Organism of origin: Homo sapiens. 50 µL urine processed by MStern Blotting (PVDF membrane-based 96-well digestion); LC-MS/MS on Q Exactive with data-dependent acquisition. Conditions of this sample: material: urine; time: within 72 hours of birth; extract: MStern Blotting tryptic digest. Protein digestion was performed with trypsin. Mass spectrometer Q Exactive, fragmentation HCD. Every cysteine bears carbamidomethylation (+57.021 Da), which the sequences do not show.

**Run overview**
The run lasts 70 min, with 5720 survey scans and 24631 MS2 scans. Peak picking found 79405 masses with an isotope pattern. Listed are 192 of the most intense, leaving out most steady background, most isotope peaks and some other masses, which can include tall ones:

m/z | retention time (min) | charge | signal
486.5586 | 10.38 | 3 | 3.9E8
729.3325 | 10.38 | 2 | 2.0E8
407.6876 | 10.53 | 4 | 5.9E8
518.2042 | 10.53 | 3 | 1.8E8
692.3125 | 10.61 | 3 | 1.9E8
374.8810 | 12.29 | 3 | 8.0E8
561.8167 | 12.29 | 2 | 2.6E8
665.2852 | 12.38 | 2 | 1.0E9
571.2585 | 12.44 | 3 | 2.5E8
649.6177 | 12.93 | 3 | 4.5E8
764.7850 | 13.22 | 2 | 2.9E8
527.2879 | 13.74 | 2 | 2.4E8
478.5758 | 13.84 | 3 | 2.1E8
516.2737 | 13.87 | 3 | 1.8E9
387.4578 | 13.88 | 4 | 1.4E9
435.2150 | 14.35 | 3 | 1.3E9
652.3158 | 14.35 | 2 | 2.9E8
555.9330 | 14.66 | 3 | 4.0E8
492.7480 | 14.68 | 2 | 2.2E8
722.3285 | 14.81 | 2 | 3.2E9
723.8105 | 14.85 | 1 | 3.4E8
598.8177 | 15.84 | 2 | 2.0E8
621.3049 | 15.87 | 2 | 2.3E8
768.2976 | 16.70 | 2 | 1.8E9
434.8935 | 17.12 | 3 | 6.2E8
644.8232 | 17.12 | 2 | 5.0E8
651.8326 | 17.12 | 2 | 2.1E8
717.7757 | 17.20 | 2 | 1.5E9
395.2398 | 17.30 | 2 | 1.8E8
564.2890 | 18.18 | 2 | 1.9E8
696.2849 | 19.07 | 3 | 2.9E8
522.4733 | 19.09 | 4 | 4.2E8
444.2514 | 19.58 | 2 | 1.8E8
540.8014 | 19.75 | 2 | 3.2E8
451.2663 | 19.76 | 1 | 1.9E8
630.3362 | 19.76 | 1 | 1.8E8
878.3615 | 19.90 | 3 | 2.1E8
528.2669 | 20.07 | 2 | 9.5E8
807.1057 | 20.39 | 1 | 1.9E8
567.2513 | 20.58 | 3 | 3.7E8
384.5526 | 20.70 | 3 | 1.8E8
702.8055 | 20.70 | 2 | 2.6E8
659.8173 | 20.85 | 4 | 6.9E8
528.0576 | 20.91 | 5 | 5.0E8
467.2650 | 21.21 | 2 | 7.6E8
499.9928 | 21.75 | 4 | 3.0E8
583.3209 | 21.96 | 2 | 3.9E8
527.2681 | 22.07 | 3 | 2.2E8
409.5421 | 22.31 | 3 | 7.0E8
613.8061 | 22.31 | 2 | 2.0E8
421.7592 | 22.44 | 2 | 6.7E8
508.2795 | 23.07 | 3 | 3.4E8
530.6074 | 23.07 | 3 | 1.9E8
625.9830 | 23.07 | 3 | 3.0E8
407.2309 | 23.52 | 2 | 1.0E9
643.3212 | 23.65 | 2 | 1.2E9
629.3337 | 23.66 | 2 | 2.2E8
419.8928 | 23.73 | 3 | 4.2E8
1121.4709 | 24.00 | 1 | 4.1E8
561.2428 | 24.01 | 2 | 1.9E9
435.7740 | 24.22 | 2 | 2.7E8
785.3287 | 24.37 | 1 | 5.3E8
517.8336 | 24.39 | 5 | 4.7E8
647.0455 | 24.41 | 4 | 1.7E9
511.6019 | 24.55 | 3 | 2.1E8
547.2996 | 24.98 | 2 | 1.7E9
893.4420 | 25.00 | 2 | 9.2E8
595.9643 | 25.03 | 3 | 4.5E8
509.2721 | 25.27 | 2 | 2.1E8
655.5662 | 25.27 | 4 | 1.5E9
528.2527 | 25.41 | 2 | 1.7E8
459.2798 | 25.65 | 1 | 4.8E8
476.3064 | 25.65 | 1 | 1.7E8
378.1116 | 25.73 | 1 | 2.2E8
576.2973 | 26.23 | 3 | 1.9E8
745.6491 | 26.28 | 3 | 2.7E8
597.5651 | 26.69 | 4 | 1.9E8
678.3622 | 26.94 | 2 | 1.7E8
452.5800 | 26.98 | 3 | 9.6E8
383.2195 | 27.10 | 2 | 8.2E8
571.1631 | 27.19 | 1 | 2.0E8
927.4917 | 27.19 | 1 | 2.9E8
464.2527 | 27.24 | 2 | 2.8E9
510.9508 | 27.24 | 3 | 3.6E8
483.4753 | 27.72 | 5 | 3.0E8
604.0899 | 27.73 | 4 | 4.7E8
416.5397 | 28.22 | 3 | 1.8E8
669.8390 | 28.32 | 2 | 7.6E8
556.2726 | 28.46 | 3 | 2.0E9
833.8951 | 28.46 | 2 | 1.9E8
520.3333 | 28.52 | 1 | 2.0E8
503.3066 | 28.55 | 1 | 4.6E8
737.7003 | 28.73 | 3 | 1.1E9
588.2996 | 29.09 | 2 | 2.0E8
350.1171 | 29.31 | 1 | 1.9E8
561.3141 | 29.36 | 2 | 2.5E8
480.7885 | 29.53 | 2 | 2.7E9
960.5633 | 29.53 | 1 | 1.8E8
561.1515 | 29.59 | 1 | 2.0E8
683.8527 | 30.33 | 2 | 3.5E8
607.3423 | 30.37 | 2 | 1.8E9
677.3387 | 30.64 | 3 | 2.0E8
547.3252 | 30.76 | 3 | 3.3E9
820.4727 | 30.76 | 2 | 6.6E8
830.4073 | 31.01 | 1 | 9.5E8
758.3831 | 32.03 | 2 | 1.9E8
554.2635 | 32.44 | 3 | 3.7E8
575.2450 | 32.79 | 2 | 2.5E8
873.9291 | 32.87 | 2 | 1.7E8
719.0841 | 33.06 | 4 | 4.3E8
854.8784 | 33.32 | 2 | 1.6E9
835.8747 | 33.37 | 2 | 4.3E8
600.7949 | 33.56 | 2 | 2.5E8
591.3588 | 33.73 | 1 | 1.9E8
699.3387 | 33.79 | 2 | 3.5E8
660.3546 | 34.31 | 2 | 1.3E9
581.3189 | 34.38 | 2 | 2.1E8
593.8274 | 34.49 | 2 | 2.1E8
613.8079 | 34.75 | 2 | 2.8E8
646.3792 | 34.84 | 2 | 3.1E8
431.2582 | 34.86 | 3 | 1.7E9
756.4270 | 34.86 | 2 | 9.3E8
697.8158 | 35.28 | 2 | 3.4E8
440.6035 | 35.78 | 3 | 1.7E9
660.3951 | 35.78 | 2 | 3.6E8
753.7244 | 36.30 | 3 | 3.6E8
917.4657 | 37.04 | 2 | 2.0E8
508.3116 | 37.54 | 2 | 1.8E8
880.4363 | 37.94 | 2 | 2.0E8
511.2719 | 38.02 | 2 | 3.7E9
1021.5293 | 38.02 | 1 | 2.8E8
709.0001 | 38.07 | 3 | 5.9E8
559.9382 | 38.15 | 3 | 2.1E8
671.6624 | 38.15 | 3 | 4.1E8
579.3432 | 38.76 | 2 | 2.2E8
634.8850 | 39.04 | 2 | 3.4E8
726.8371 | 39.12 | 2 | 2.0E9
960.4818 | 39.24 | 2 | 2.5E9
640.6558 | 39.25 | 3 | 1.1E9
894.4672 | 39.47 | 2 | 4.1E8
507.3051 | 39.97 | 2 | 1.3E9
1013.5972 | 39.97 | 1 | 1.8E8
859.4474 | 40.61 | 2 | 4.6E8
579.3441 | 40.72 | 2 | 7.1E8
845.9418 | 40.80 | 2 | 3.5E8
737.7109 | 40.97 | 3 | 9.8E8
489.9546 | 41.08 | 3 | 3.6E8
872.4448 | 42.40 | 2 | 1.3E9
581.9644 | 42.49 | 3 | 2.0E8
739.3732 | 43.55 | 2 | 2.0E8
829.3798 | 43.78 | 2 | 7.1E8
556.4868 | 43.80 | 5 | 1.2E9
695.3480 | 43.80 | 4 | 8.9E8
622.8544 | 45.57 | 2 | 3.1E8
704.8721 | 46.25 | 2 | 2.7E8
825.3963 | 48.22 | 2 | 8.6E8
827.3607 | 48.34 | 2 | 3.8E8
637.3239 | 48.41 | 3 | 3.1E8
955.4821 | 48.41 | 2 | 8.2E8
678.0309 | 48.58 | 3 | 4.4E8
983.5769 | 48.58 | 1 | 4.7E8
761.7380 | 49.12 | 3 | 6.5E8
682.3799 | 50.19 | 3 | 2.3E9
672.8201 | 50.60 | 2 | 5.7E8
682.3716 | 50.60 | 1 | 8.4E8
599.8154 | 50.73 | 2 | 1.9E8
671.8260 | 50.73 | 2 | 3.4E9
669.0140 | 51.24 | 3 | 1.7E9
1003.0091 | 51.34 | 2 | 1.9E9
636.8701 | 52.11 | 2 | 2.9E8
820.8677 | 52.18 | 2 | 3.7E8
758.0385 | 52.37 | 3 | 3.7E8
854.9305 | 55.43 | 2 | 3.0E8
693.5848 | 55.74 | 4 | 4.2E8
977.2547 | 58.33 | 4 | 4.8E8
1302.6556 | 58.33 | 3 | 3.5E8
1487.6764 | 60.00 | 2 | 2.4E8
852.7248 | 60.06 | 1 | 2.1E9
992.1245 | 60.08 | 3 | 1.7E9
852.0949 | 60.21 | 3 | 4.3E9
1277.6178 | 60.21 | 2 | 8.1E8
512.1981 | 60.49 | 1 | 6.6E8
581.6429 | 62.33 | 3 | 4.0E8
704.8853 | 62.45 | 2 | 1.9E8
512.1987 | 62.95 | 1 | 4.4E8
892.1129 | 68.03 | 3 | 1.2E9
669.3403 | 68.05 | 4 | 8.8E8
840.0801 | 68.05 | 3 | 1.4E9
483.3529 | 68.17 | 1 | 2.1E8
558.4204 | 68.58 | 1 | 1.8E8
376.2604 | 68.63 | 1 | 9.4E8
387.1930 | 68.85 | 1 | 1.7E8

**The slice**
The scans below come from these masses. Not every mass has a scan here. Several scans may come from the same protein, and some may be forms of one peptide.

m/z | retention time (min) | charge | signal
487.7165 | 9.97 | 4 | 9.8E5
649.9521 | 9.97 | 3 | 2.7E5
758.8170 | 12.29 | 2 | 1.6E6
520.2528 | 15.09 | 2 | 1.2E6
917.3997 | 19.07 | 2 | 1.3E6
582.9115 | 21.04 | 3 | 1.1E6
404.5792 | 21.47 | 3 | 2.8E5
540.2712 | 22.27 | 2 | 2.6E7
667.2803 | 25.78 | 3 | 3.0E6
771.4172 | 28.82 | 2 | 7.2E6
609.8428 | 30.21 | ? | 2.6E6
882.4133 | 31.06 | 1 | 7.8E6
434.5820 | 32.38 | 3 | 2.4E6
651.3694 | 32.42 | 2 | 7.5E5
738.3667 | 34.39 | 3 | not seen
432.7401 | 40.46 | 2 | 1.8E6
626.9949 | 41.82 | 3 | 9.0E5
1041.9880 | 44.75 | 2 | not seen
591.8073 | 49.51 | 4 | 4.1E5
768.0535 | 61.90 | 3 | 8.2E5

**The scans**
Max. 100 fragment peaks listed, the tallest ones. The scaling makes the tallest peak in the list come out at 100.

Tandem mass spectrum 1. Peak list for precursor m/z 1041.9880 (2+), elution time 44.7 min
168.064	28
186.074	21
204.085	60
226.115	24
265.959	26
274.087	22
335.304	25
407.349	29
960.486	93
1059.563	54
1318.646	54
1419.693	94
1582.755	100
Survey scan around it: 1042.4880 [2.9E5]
Sequence: EDAGQYTCVVTNELGEAVK
P(correct): 90%
Fragment ions: y9 960.486, y12 1318.646, y13 1419.693, y14 1582.755

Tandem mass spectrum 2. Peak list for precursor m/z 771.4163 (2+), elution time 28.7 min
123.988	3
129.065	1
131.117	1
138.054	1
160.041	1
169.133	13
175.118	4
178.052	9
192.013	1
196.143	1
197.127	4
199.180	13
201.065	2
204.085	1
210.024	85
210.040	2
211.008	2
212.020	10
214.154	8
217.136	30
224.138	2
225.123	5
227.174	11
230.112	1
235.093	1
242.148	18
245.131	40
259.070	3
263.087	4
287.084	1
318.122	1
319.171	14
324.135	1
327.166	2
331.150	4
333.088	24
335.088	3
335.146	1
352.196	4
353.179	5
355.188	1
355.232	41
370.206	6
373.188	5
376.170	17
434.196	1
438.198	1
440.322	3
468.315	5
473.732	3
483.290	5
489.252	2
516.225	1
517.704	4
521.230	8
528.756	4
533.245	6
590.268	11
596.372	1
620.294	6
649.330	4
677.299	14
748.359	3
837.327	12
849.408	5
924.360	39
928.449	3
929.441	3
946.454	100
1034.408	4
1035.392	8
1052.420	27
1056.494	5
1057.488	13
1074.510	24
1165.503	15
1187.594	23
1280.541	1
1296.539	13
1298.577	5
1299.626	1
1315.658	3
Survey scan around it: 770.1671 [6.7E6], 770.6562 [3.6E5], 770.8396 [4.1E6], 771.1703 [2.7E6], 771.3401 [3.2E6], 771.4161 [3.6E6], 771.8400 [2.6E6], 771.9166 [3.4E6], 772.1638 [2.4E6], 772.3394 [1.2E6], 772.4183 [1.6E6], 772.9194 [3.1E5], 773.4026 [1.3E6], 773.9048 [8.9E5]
Sequence: LLQIQPTQVSDSGR
P(correct): 99%
Fragment ions: y1 175.118, a2 199.180, b2 227.174, y3 319.171, internal-QPT 327.166, b3 355.232, internal-QIQ 370.206, y4 434.196, a4 440.322, b4 468.315, y9^2+ 473.732, internal-LQIQ 483.290, y5 521.230, y10-H2O^2+ 528.756, b5 596.372, y6 620.294, y12-H2O^2+ 649.330, y7 748.359, y8 849.408, y9-H2O 928.449, y9 946.454, y10-H2O 1056.494, y10-NH3 1057.488, y10 1074.510, y11 1187.594, y12 1315.658

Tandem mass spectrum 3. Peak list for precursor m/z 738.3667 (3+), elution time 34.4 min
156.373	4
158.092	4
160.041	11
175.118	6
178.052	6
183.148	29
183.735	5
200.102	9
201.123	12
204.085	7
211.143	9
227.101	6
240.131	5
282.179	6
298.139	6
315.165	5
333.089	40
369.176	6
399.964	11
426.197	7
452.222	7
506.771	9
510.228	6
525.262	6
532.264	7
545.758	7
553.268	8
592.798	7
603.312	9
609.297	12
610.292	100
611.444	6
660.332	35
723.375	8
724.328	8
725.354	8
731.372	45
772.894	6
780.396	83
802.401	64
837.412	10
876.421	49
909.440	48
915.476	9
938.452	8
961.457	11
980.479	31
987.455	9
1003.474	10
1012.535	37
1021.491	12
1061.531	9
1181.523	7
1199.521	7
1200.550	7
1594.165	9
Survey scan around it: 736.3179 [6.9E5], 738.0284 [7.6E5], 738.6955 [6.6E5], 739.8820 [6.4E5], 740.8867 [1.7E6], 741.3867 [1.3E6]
Sequence: none found
A peptide near this m/z would explain some peaks: VTGDHVDLTTCPLAAGAQQEK (3+, m/z 737.69): b2 201.123, b5 510.228, y5 603.312, b6 609.297, y6 660.332, b7 724.328, y7 731.372, y8 802.401, b8 837.412, b9 938.452

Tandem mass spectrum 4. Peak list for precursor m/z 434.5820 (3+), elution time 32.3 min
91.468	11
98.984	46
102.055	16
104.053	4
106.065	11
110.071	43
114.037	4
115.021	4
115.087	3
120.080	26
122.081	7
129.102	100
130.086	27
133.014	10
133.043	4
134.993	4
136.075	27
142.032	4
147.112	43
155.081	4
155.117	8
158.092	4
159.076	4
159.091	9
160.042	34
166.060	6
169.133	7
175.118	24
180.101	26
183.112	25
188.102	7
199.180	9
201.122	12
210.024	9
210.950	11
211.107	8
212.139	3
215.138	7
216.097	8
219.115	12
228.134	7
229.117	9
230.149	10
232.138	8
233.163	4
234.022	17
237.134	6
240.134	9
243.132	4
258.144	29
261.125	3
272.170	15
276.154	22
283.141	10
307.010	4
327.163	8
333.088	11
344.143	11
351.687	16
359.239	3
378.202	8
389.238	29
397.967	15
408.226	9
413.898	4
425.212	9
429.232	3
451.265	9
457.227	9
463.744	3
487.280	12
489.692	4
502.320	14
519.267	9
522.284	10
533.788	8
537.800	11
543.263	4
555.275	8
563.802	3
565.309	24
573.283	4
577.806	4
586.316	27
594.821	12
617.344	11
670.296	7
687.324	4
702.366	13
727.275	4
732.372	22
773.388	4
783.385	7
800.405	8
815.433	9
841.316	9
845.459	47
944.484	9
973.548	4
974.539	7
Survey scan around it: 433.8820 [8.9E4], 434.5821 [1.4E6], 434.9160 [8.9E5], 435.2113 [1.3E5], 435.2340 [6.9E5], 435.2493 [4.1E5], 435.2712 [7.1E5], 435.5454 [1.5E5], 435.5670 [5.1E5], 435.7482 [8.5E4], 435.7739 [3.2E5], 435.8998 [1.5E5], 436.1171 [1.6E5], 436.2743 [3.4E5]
Sequence: LNTKLDDILEK
P(correct): 99%
Fragment ions: imm. E 102.055, y1-H2O 129.102, y1-NH3 130.086, y1 147.112, b2-NH3 211.107, b2 228.134, y2-H2O 258.144, y2 276.154, internal-LDD 344.143, y3 389.238, internal-LDDI 457.227, y8^2+ 487.280, y4 502.320, y9^2+ 537.800, y10-NH3^2+ 586.316, y10^2+ 594.821, y5 617.344, y6 732.372, b7-NH3 783.385, b7 800.405, y7 845.459, y8 973.548

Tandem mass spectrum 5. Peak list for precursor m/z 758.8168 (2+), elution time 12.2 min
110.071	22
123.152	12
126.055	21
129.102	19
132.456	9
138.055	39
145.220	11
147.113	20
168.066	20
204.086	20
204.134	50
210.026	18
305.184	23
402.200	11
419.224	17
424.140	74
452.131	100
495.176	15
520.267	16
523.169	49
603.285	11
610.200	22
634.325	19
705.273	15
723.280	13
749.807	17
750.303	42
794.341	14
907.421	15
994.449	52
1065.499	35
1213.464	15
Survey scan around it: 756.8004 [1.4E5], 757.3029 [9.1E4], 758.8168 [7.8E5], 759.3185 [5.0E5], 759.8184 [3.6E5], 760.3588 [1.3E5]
Sequence: CN(-nh3)GHASLCNTNTGK
P(correct): 70%
Other candidates: other - 30%
Fragment ions: imm. H 110.071, y1-H2O 129.102, y1 147.113, y2 204.134, y3 305.184, y4-NH3 402.200, y4 419.224, a4 424.140, b4 452.131, a5 495.176, y5 520.267, b5 523.169, b6 610.200, y6 634.325, b7-H2O 705.273, b7 723.280, prec-H2O^2+ 749.807, prec-NH3^2+ 750.303, y7 794.341, y8 907.421, y9 994.449, y10 1065.499

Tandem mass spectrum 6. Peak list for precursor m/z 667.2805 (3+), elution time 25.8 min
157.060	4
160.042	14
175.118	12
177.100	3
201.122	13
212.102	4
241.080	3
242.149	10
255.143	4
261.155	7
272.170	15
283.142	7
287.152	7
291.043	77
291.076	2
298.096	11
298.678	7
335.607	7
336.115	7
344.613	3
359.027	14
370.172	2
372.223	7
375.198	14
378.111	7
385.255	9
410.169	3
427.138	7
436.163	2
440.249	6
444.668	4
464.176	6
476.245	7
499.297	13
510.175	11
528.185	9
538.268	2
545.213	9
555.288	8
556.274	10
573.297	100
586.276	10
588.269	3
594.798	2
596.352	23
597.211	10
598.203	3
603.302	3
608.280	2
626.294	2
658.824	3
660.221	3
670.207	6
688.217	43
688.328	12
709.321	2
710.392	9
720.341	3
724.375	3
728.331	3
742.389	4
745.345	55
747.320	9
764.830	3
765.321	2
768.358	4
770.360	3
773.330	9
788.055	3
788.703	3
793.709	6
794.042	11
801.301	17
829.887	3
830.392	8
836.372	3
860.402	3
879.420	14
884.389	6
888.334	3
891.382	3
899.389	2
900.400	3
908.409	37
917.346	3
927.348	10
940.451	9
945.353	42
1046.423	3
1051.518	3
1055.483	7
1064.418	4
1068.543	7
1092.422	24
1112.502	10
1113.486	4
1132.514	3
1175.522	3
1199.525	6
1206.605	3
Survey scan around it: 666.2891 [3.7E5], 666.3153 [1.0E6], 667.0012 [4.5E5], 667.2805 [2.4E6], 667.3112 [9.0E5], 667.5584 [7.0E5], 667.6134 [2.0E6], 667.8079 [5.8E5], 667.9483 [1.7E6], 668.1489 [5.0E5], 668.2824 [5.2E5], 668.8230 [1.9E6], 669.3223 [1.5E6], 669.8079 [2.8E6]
Sequence: HCETCISGFYGDPTNGGK
P(correct): 99%
Fragment ions: internal-IS 201.122, y3 261.155, y6^2+ 287.152, b2 298.096, b5-H2O^2+ 335.607, b5^2+ 344.613, internal-PTNG 370.172, y4 375.198, b3 427.138, b7^2+ 444.668, b8-H2O^2+ 464.176, y5 476.245, b4-H2O 510.175, b4 528.185, y6-H2O 555.288, y6-NH3 556.274, y6 573.297, a5 660.221, b5-H2O 670.207, b5 688.217, y7 688.328, y8 745.345, b6 801.301, b7 888.334, y9-NH3 891.382, y9 908.409, b8 945.353, y10 1055.483, b9 1092.422, y11 1112.502, y12 1199.525

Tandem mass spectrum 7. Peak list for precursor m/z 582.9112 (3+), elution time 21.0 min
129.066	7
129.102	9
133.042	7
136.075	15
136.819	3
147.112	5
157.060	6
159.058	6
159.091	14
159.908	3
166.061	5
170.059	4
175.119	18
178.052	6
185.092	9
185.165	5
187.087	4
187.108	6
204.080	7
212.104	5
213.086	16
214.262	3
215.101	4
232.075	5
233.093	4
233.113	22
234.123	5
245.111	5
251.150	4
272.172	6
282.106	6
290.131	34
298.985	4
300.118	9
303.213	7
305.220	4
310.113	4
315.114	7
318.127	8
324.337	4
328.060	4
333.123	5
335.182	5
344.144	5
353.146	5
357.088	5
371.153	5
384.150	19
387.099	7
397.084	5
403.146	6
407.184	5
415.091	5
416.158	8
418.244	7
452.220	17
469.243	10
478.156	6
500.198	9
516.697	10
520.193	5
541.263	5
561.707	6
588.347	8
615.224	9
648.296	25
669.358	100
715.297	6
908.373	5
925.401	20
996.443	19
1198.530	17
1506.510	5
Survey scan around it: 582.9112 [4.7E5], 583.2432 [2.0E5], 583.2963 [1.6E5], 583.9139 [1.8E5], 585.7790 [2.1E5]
Sequence: MWCATTANYDDDRK
P(correct): 99%
Fragment ions: y1-H2O 129.102, imm. C(cam) 133.042, imm. Y 136.075, y1 147.112, imm. W 159.091, a2 290.131, b2-H2O 300.118, y2 303.213, internal-CAT-H2O 315.114, b2 318.127, internal-CAT 333.123, y3 418.244, b3 478.156, y5 648.296, y12^2+ 715.297, y7-NH3 908.373, y7 925.401, y8 996.443, y10 1198.530

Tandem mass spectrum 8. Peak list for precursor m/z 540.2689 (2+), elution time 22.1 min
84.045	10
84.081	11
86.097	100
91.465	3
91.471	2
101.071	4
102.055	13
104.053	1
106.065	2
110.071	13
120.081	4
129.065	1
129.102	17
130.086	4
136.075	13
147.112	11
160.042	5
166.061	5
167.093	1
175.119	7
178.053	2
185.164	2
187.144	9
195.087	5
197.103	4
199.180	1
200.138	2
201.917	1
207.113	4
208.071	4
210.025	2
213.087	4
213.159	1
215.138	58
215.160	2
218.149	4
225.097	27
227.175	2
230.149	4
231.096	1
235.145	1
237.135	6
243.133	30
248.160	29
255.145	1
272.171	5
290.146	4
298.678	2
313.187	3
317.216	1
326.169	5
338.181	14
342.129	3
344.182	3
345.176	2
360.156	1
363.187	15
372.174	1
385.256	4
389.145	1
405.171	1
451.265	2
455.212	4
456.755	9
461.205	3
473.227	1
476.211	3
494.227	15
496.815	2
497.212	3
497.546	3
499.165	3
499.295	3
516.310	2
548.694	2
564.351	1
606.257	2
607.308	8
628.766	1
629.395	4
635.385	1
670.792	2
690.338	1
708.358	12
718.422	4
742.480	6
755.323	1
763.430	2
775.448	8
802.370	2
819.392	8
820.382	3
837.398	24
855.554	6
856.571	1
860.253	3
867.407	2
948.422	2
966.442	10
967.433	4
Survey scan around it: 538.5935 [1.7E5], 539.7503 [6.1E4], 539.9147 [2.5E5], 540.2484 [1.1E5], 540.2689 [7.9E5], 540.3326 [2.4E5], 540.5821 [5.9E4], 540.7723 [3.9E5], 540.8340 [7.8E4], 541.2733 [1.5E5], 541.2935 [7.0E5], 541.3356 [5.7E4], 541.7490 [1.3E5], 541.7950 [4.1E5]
Sequence: LEETLMDTK
P(correct): 99%
Fragment ions: imm. E-H2O 84.045, imm. K-NH3 84.081, imm. L/I 86.097, imm. E 102.055, imm. M 104.053, y1-H2O 129.102, y1-NH3 130.086, y1 147.112, internal-ET-H2O 213.087, a2 215.138, y2-H2O 230.149, internal-ET 231.096, b2 243.133, y2 248.160, a3 344.182, y3-H2O 345.176, internal-LMD 360.156, y3 363.187, b3 372.174, b4-H2O 455.212, internal-TLMD 461.205, b4 473.227, y4-H2O 476.211, y4 494.227, y5 607.308, y6 708.358, y7-H2O 819.392, y7 837.398, y8-H2O 948.422, y8 966.442

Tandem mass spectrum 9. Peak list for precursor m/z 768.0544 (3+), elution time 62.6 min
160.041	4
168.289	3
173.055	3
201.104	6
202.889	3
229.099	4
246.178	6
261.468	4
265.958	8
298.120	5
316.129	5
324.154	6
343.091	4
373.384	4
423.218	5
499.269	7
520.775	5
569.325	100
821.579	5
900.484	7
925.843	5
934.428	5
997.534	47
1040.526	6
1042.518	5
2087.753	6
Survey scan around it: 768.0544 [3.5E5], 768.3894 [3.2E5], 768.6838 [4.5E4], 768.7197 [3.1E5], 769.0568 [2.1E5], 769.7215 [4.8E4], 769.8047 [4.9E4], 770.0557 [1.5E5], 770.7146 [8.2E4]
Sequence: no reliable match

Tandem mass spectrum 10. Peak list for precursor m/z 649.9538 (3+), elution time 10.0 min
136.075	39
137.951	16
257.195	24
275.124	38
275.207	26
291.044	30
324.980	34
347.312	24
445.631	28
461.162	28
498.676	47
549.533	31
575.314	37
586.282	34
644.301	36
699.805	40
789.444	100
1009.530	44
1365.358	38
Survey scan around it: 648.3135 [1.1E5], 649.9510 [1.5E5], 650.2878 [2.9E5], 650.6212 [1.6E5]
Sequence: HHCECSQGYTLNADKK
P(correct): 90%
Fragment ions: imm. Y 136.075, y2-H2O 257.195, b2 275.124, y2 275.207, b7-H2O^2+ 461.162, b8^2+ 498.676, y5 575.314, y7 789.444, y9 1009.530

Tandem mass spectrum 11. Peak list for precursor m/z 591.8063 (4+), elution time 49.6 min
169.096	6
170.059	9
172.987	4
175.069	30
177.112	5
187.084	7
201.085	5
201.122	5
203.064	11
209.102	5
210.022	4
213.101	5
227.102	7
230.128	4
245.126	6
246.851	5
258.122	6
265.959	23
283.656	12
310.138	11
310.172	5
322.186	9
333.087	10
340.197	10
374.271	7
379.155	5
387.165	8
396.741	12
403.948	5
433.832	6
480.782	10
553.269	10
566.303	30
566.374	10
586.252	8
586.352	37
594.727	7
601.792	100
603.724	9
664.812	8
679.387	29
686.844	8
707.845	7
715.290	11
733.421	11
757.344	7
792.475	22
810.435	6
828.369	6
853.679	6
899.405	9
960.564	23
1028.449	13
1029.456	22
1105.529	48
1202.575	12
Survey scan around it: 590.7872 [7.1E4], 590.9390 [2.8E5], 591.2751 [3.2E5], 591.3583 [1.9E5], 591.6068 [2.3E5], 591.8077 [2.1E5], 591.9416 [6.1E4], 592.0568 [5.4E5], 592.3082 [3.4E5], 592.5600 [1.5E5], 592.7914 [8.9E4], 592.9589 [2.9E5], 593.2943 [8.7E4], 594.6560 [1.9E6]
Sequence: DSPFIAHILPAPPDCFPDKVK
P(correct): 90%
Fragment ions: a2 175.069, b2 203.064, internal-PPD 310.138, internal-IAH 322.186, y3 374.271, y9^2+ 553.269, internal-PFIAH 566.303, y5 586.352, y10^2+ 601.792, internal-PFIAHI 679.387, y6 733.421, y9 1105.529, y10 1202.575

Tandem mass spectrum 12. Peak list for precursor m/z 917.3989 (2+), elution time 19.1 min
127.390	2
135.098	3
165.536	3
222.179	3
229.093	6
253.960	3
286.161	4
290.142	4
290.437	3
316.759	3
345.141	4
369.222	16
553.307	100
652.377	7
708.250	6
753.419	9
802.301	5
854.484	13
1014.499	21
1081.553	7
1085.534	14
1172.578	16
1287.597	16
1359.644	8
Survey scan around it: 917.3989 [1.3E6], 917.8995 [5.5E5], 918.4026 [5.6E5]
Sequence: ADSDSADSACTTVPSPPR
P(correct): 99%
Fragment ions: internal-ADSA 345.141, y3 369.222, y5 553.307, y6 652.377, y7 753.419, y8 854.484, y9 1014.499, y10 1085.534, y11 1172.578, y12 1287.597

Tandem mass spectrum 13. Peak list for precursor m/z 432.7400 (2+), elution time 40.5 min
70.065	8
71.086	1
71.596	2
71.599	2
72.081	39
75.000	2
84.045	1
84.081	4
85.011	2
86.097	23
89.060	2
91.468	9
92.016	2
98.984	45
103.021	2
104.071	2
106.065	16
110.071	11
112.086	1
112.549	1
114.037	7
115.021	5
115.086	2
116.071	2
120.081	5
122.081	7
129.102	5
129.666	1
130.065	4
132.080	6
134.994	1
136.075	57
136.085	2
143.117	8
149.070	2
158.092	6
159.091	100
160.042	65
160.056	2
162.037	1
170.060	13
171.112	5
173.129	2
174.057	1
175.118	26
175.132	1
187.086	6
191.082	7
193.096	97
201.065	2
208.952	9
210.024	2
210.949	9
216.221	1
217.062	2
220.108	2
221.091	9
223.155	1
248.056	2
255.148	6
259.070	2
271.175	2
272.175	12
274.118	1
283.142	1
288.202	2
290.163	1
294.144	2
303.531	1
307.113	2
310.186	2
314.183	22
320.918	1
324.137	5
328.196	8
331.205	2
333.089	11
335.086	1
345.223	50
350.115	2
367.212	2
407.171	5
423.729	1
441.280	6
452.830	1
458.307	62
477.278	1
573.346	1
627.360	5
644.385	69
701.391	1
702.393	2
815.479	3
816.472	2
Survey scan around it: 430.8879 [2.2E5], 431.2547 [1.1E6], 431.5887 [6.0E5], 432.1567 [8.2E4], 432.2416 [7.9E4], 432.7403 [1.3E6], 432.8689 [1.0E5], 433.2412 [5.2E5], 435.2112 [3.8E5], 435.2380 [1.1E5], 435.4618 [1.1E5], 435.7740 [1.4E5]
Sequence: GYWLGLR
P(correct): 95%
Fragment ions: imm. L/I 86.097, imm. R-NH3 112.086, imm. Y 136.075, internal-LG-CO 143.117, y1-NH3 158.092, imm. W 159.091, internal-LG 171.112, y1 175.118, a2 193.096, b2 221.091, y2-NH3 271.175, y2 288.202, y5-NH3^2+ 314.183, y3-NH3 328.196, y3 345.223, b3 407.171, prec-H2O^2+ 423.729, y4-NH3 441.280, y4 458.307, y5-NH3 627.360, y5 644.385

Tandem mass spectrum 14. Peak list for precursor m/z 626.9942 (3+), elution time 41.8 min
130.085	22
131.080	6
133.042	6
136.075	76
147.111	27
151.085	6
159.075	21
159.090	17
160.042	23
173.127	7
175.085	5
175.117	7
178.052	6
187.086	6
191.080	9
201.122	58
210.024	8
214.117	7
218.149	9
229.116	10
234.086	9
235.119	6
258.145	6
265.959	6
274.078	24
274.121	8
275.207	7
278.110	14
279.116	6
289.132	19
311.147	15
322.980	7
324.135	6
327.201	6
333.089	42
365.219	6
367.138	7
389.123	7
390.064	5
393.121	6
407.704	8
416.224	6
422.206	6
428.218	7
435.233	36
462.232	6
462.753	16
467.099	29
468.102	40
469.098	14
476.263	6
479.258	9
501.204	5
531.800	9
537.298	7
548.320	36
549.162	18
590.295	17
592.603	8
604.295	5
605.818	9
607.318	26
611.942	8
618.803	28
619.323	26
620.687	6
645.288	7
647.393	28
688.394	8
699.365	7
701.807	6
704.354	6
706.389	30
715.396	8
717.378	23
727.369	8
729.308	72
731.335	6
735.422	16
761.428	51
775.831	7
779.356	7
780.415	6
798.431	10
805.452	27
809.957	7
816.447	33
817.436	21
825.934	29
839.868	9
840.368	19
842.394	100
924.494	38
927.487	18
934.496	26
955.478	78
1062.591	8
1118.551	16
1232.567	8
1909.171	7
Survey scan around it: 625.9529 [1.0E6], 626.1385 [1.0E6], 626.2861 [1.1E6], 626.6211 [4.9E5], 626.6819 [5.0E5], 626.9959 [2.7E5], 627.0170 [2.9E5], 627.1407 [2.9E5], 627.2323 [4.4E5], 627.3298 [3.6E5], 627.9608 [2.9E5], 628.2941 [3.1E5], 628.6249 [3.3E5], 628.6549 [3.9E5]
Sequence: DLGGRDDLLYNVICKK
P(correct): 99%
Fragment ions: y1-NH3 130.085, imm. C(cam) 133.042, imm. Y 136.075, y1 147.111, a2 201.122, internal-NV 214.117, b2 229.116, a3 258.145, internal-IC 274.121, y2 275.207, internal-YN 278.110, internal-CK 289.132, internal-NVI 327.201, y3 435.233, y7^2+ 462.753, y4 548.320, y5 647.393, b7 729.308, y6 761.428, y14^2+ 825.934, b8 842.394, y7 924.494, a9 927.487, b9 955.478, b10 1118.551, b11 1232.567

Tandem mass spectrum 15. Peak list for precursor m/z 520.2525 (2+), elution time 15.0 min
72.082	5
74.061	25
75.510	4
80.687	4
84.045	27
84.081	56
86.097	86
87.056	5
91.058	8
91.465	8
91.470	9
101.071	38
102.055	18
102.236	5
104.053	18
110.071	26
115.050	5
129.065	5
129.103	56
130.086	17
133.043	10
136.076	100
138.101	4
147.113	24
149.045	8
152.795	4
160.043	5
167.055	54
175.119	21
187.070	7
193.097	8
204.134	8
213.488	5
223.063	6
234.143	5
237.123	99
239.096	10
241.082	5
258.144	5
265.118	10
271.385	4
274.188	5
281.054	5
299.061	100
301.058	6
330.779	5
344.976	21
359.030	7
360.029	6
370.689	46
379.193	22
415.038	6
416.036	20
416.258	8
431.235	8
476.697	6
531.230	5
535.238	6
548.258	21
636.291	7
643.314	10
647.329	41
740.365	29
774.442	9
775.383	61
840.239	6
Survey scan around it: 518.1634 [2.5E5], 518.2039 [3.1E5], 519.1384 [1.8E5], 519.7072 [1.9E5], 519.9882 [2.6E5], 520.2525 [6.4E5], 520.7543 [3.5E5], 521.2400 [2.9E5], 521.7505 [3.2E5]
Sequence: TYQVCNVR
P(correct): 99%
Fragment ions: imm. V 72.082, a1 74.061, imm. Q-NH3 84.045, imm. N 87.056, imm. Q 101.071, imm. C(cam) 133.043, imm. Y 136.076, y1 175.119, a2 237.123, b2 265.118, y2 274.188, y4-NH3 531.230, y4 548.258, y5 647.329, y6 775.383

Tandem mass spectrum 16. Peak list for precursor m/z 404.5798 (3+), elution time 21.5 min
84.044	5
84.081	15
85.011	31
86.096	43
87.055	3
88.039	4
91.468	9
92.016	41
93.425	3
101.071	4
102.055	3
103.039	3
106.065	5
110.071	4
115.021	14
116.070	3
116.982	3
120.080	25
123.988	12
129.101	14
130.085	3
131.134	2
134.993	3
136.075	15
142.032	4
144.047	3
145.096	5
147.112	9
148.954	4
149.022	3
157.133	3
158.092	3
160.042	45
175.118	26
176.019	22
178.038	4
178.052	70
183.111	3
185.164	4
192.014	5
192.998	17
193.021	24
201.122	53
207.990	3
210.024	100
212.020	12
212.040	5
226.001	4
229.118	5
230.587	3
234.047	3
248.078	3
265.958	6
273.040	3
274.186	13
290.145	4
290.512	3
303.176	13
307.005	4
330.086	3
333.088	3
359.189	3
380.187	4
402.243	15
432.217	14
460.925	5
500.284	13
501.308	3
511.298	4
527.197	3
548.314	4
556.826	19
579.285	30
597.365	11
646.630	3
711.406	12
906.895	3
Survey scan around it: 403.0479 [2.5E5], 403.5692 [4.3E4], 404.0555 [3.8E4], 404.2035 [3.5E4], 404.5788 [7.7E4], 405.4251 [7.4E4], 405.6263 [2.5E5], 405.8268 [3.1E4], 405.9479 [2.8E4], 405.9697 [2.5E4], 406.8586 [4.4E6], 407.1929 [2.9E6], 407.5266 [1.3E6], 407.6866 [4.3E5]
Sequence: VLRVENVQVR
P(correct): 99%
Fragment ions: imm. E-H2O 84.044, imm. L/I 86.096, imm. N 87.055, imm. Q 101.071, imm. E 102.055, y1-NH3 158.092, y1 175.118, a2 185.164, y2 274.186, y3 402.243, y8^2+ 500.284, y4 501.308, y9-NH3^2+ 548.314, y9^2+ 556.826, b5 597.365, b6 711.406

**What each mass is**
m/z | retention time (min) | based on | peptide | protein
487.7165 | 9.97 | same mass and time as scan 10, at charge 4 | HHCECSQGYTLNADKK | MATN3
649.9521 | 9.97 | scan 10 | HHCECSQGYTLNADKK | MATN3
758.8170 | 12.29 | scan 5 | CN(-nh3)GHASLCNTNTGK (uncertain) | ATRN, if the peptide is right
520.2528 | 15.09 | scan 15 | TYQVCNVR | EPHB3
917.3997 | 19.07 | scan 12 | ADSDSADSACTTVPSPPR | EPHB3
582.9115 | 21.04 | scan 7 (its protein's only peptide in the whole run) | MWCATTANYDDDRK | MMP2 (rests on one peptide)
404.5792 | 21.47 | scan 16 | VLRVENVQVR | HMCN2
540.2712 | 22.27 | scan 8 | LEETLMDTK | EPHB3
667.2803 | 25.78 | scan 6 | HCETCISGFYGDPTNGGK | ATRN
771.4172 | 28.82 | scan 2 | LLQIQPTQVSDSGR | HMCN2
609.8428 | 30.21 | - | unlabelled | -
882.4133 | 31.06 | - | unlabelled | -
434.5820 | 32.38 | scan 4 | LNTKLDDILEK | MATN3
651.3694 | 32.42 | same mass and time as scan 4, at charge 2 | LNTKLDDILEK | MATN3
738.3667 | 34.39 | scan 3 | unlabelled | -
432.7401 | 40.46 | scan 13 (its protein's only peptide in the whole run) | GYWLGLR | CLEC4G (rests on one peptide)
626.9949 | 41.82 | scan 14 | DLGGRDDLLYNVICKK | EPHB3
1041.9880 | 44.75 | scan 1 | EDAGQYTCVVTNELGEAVK | HMCN2
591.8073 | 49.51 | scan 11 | DSPFIAHILPAPPDCFPDKVK | FLNC
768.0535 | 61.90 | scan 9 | unlabelled | -

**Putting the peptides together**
- Scans 1, 2 and 16: 3 peptides of Hemicentin-2 (HMCN2, Q8NDA2). These scans cover residues 2614-2632, 2703-2716 and 3557-3566 of its 5079 residues.
- Scans 4 and 10: 2 peptides of Matrilin-3 (MATN3, O15232). These scans cover residues 287-302 and 465-475 of its 486 residues.
- Scans 8, 12, 14 and 15: 4 peptides of Ephrin type-B receptor 3 (EPHB3, P54753). These scans cover residues 38-46, 77-84, 327-344 and 364-379 of its 998 residues.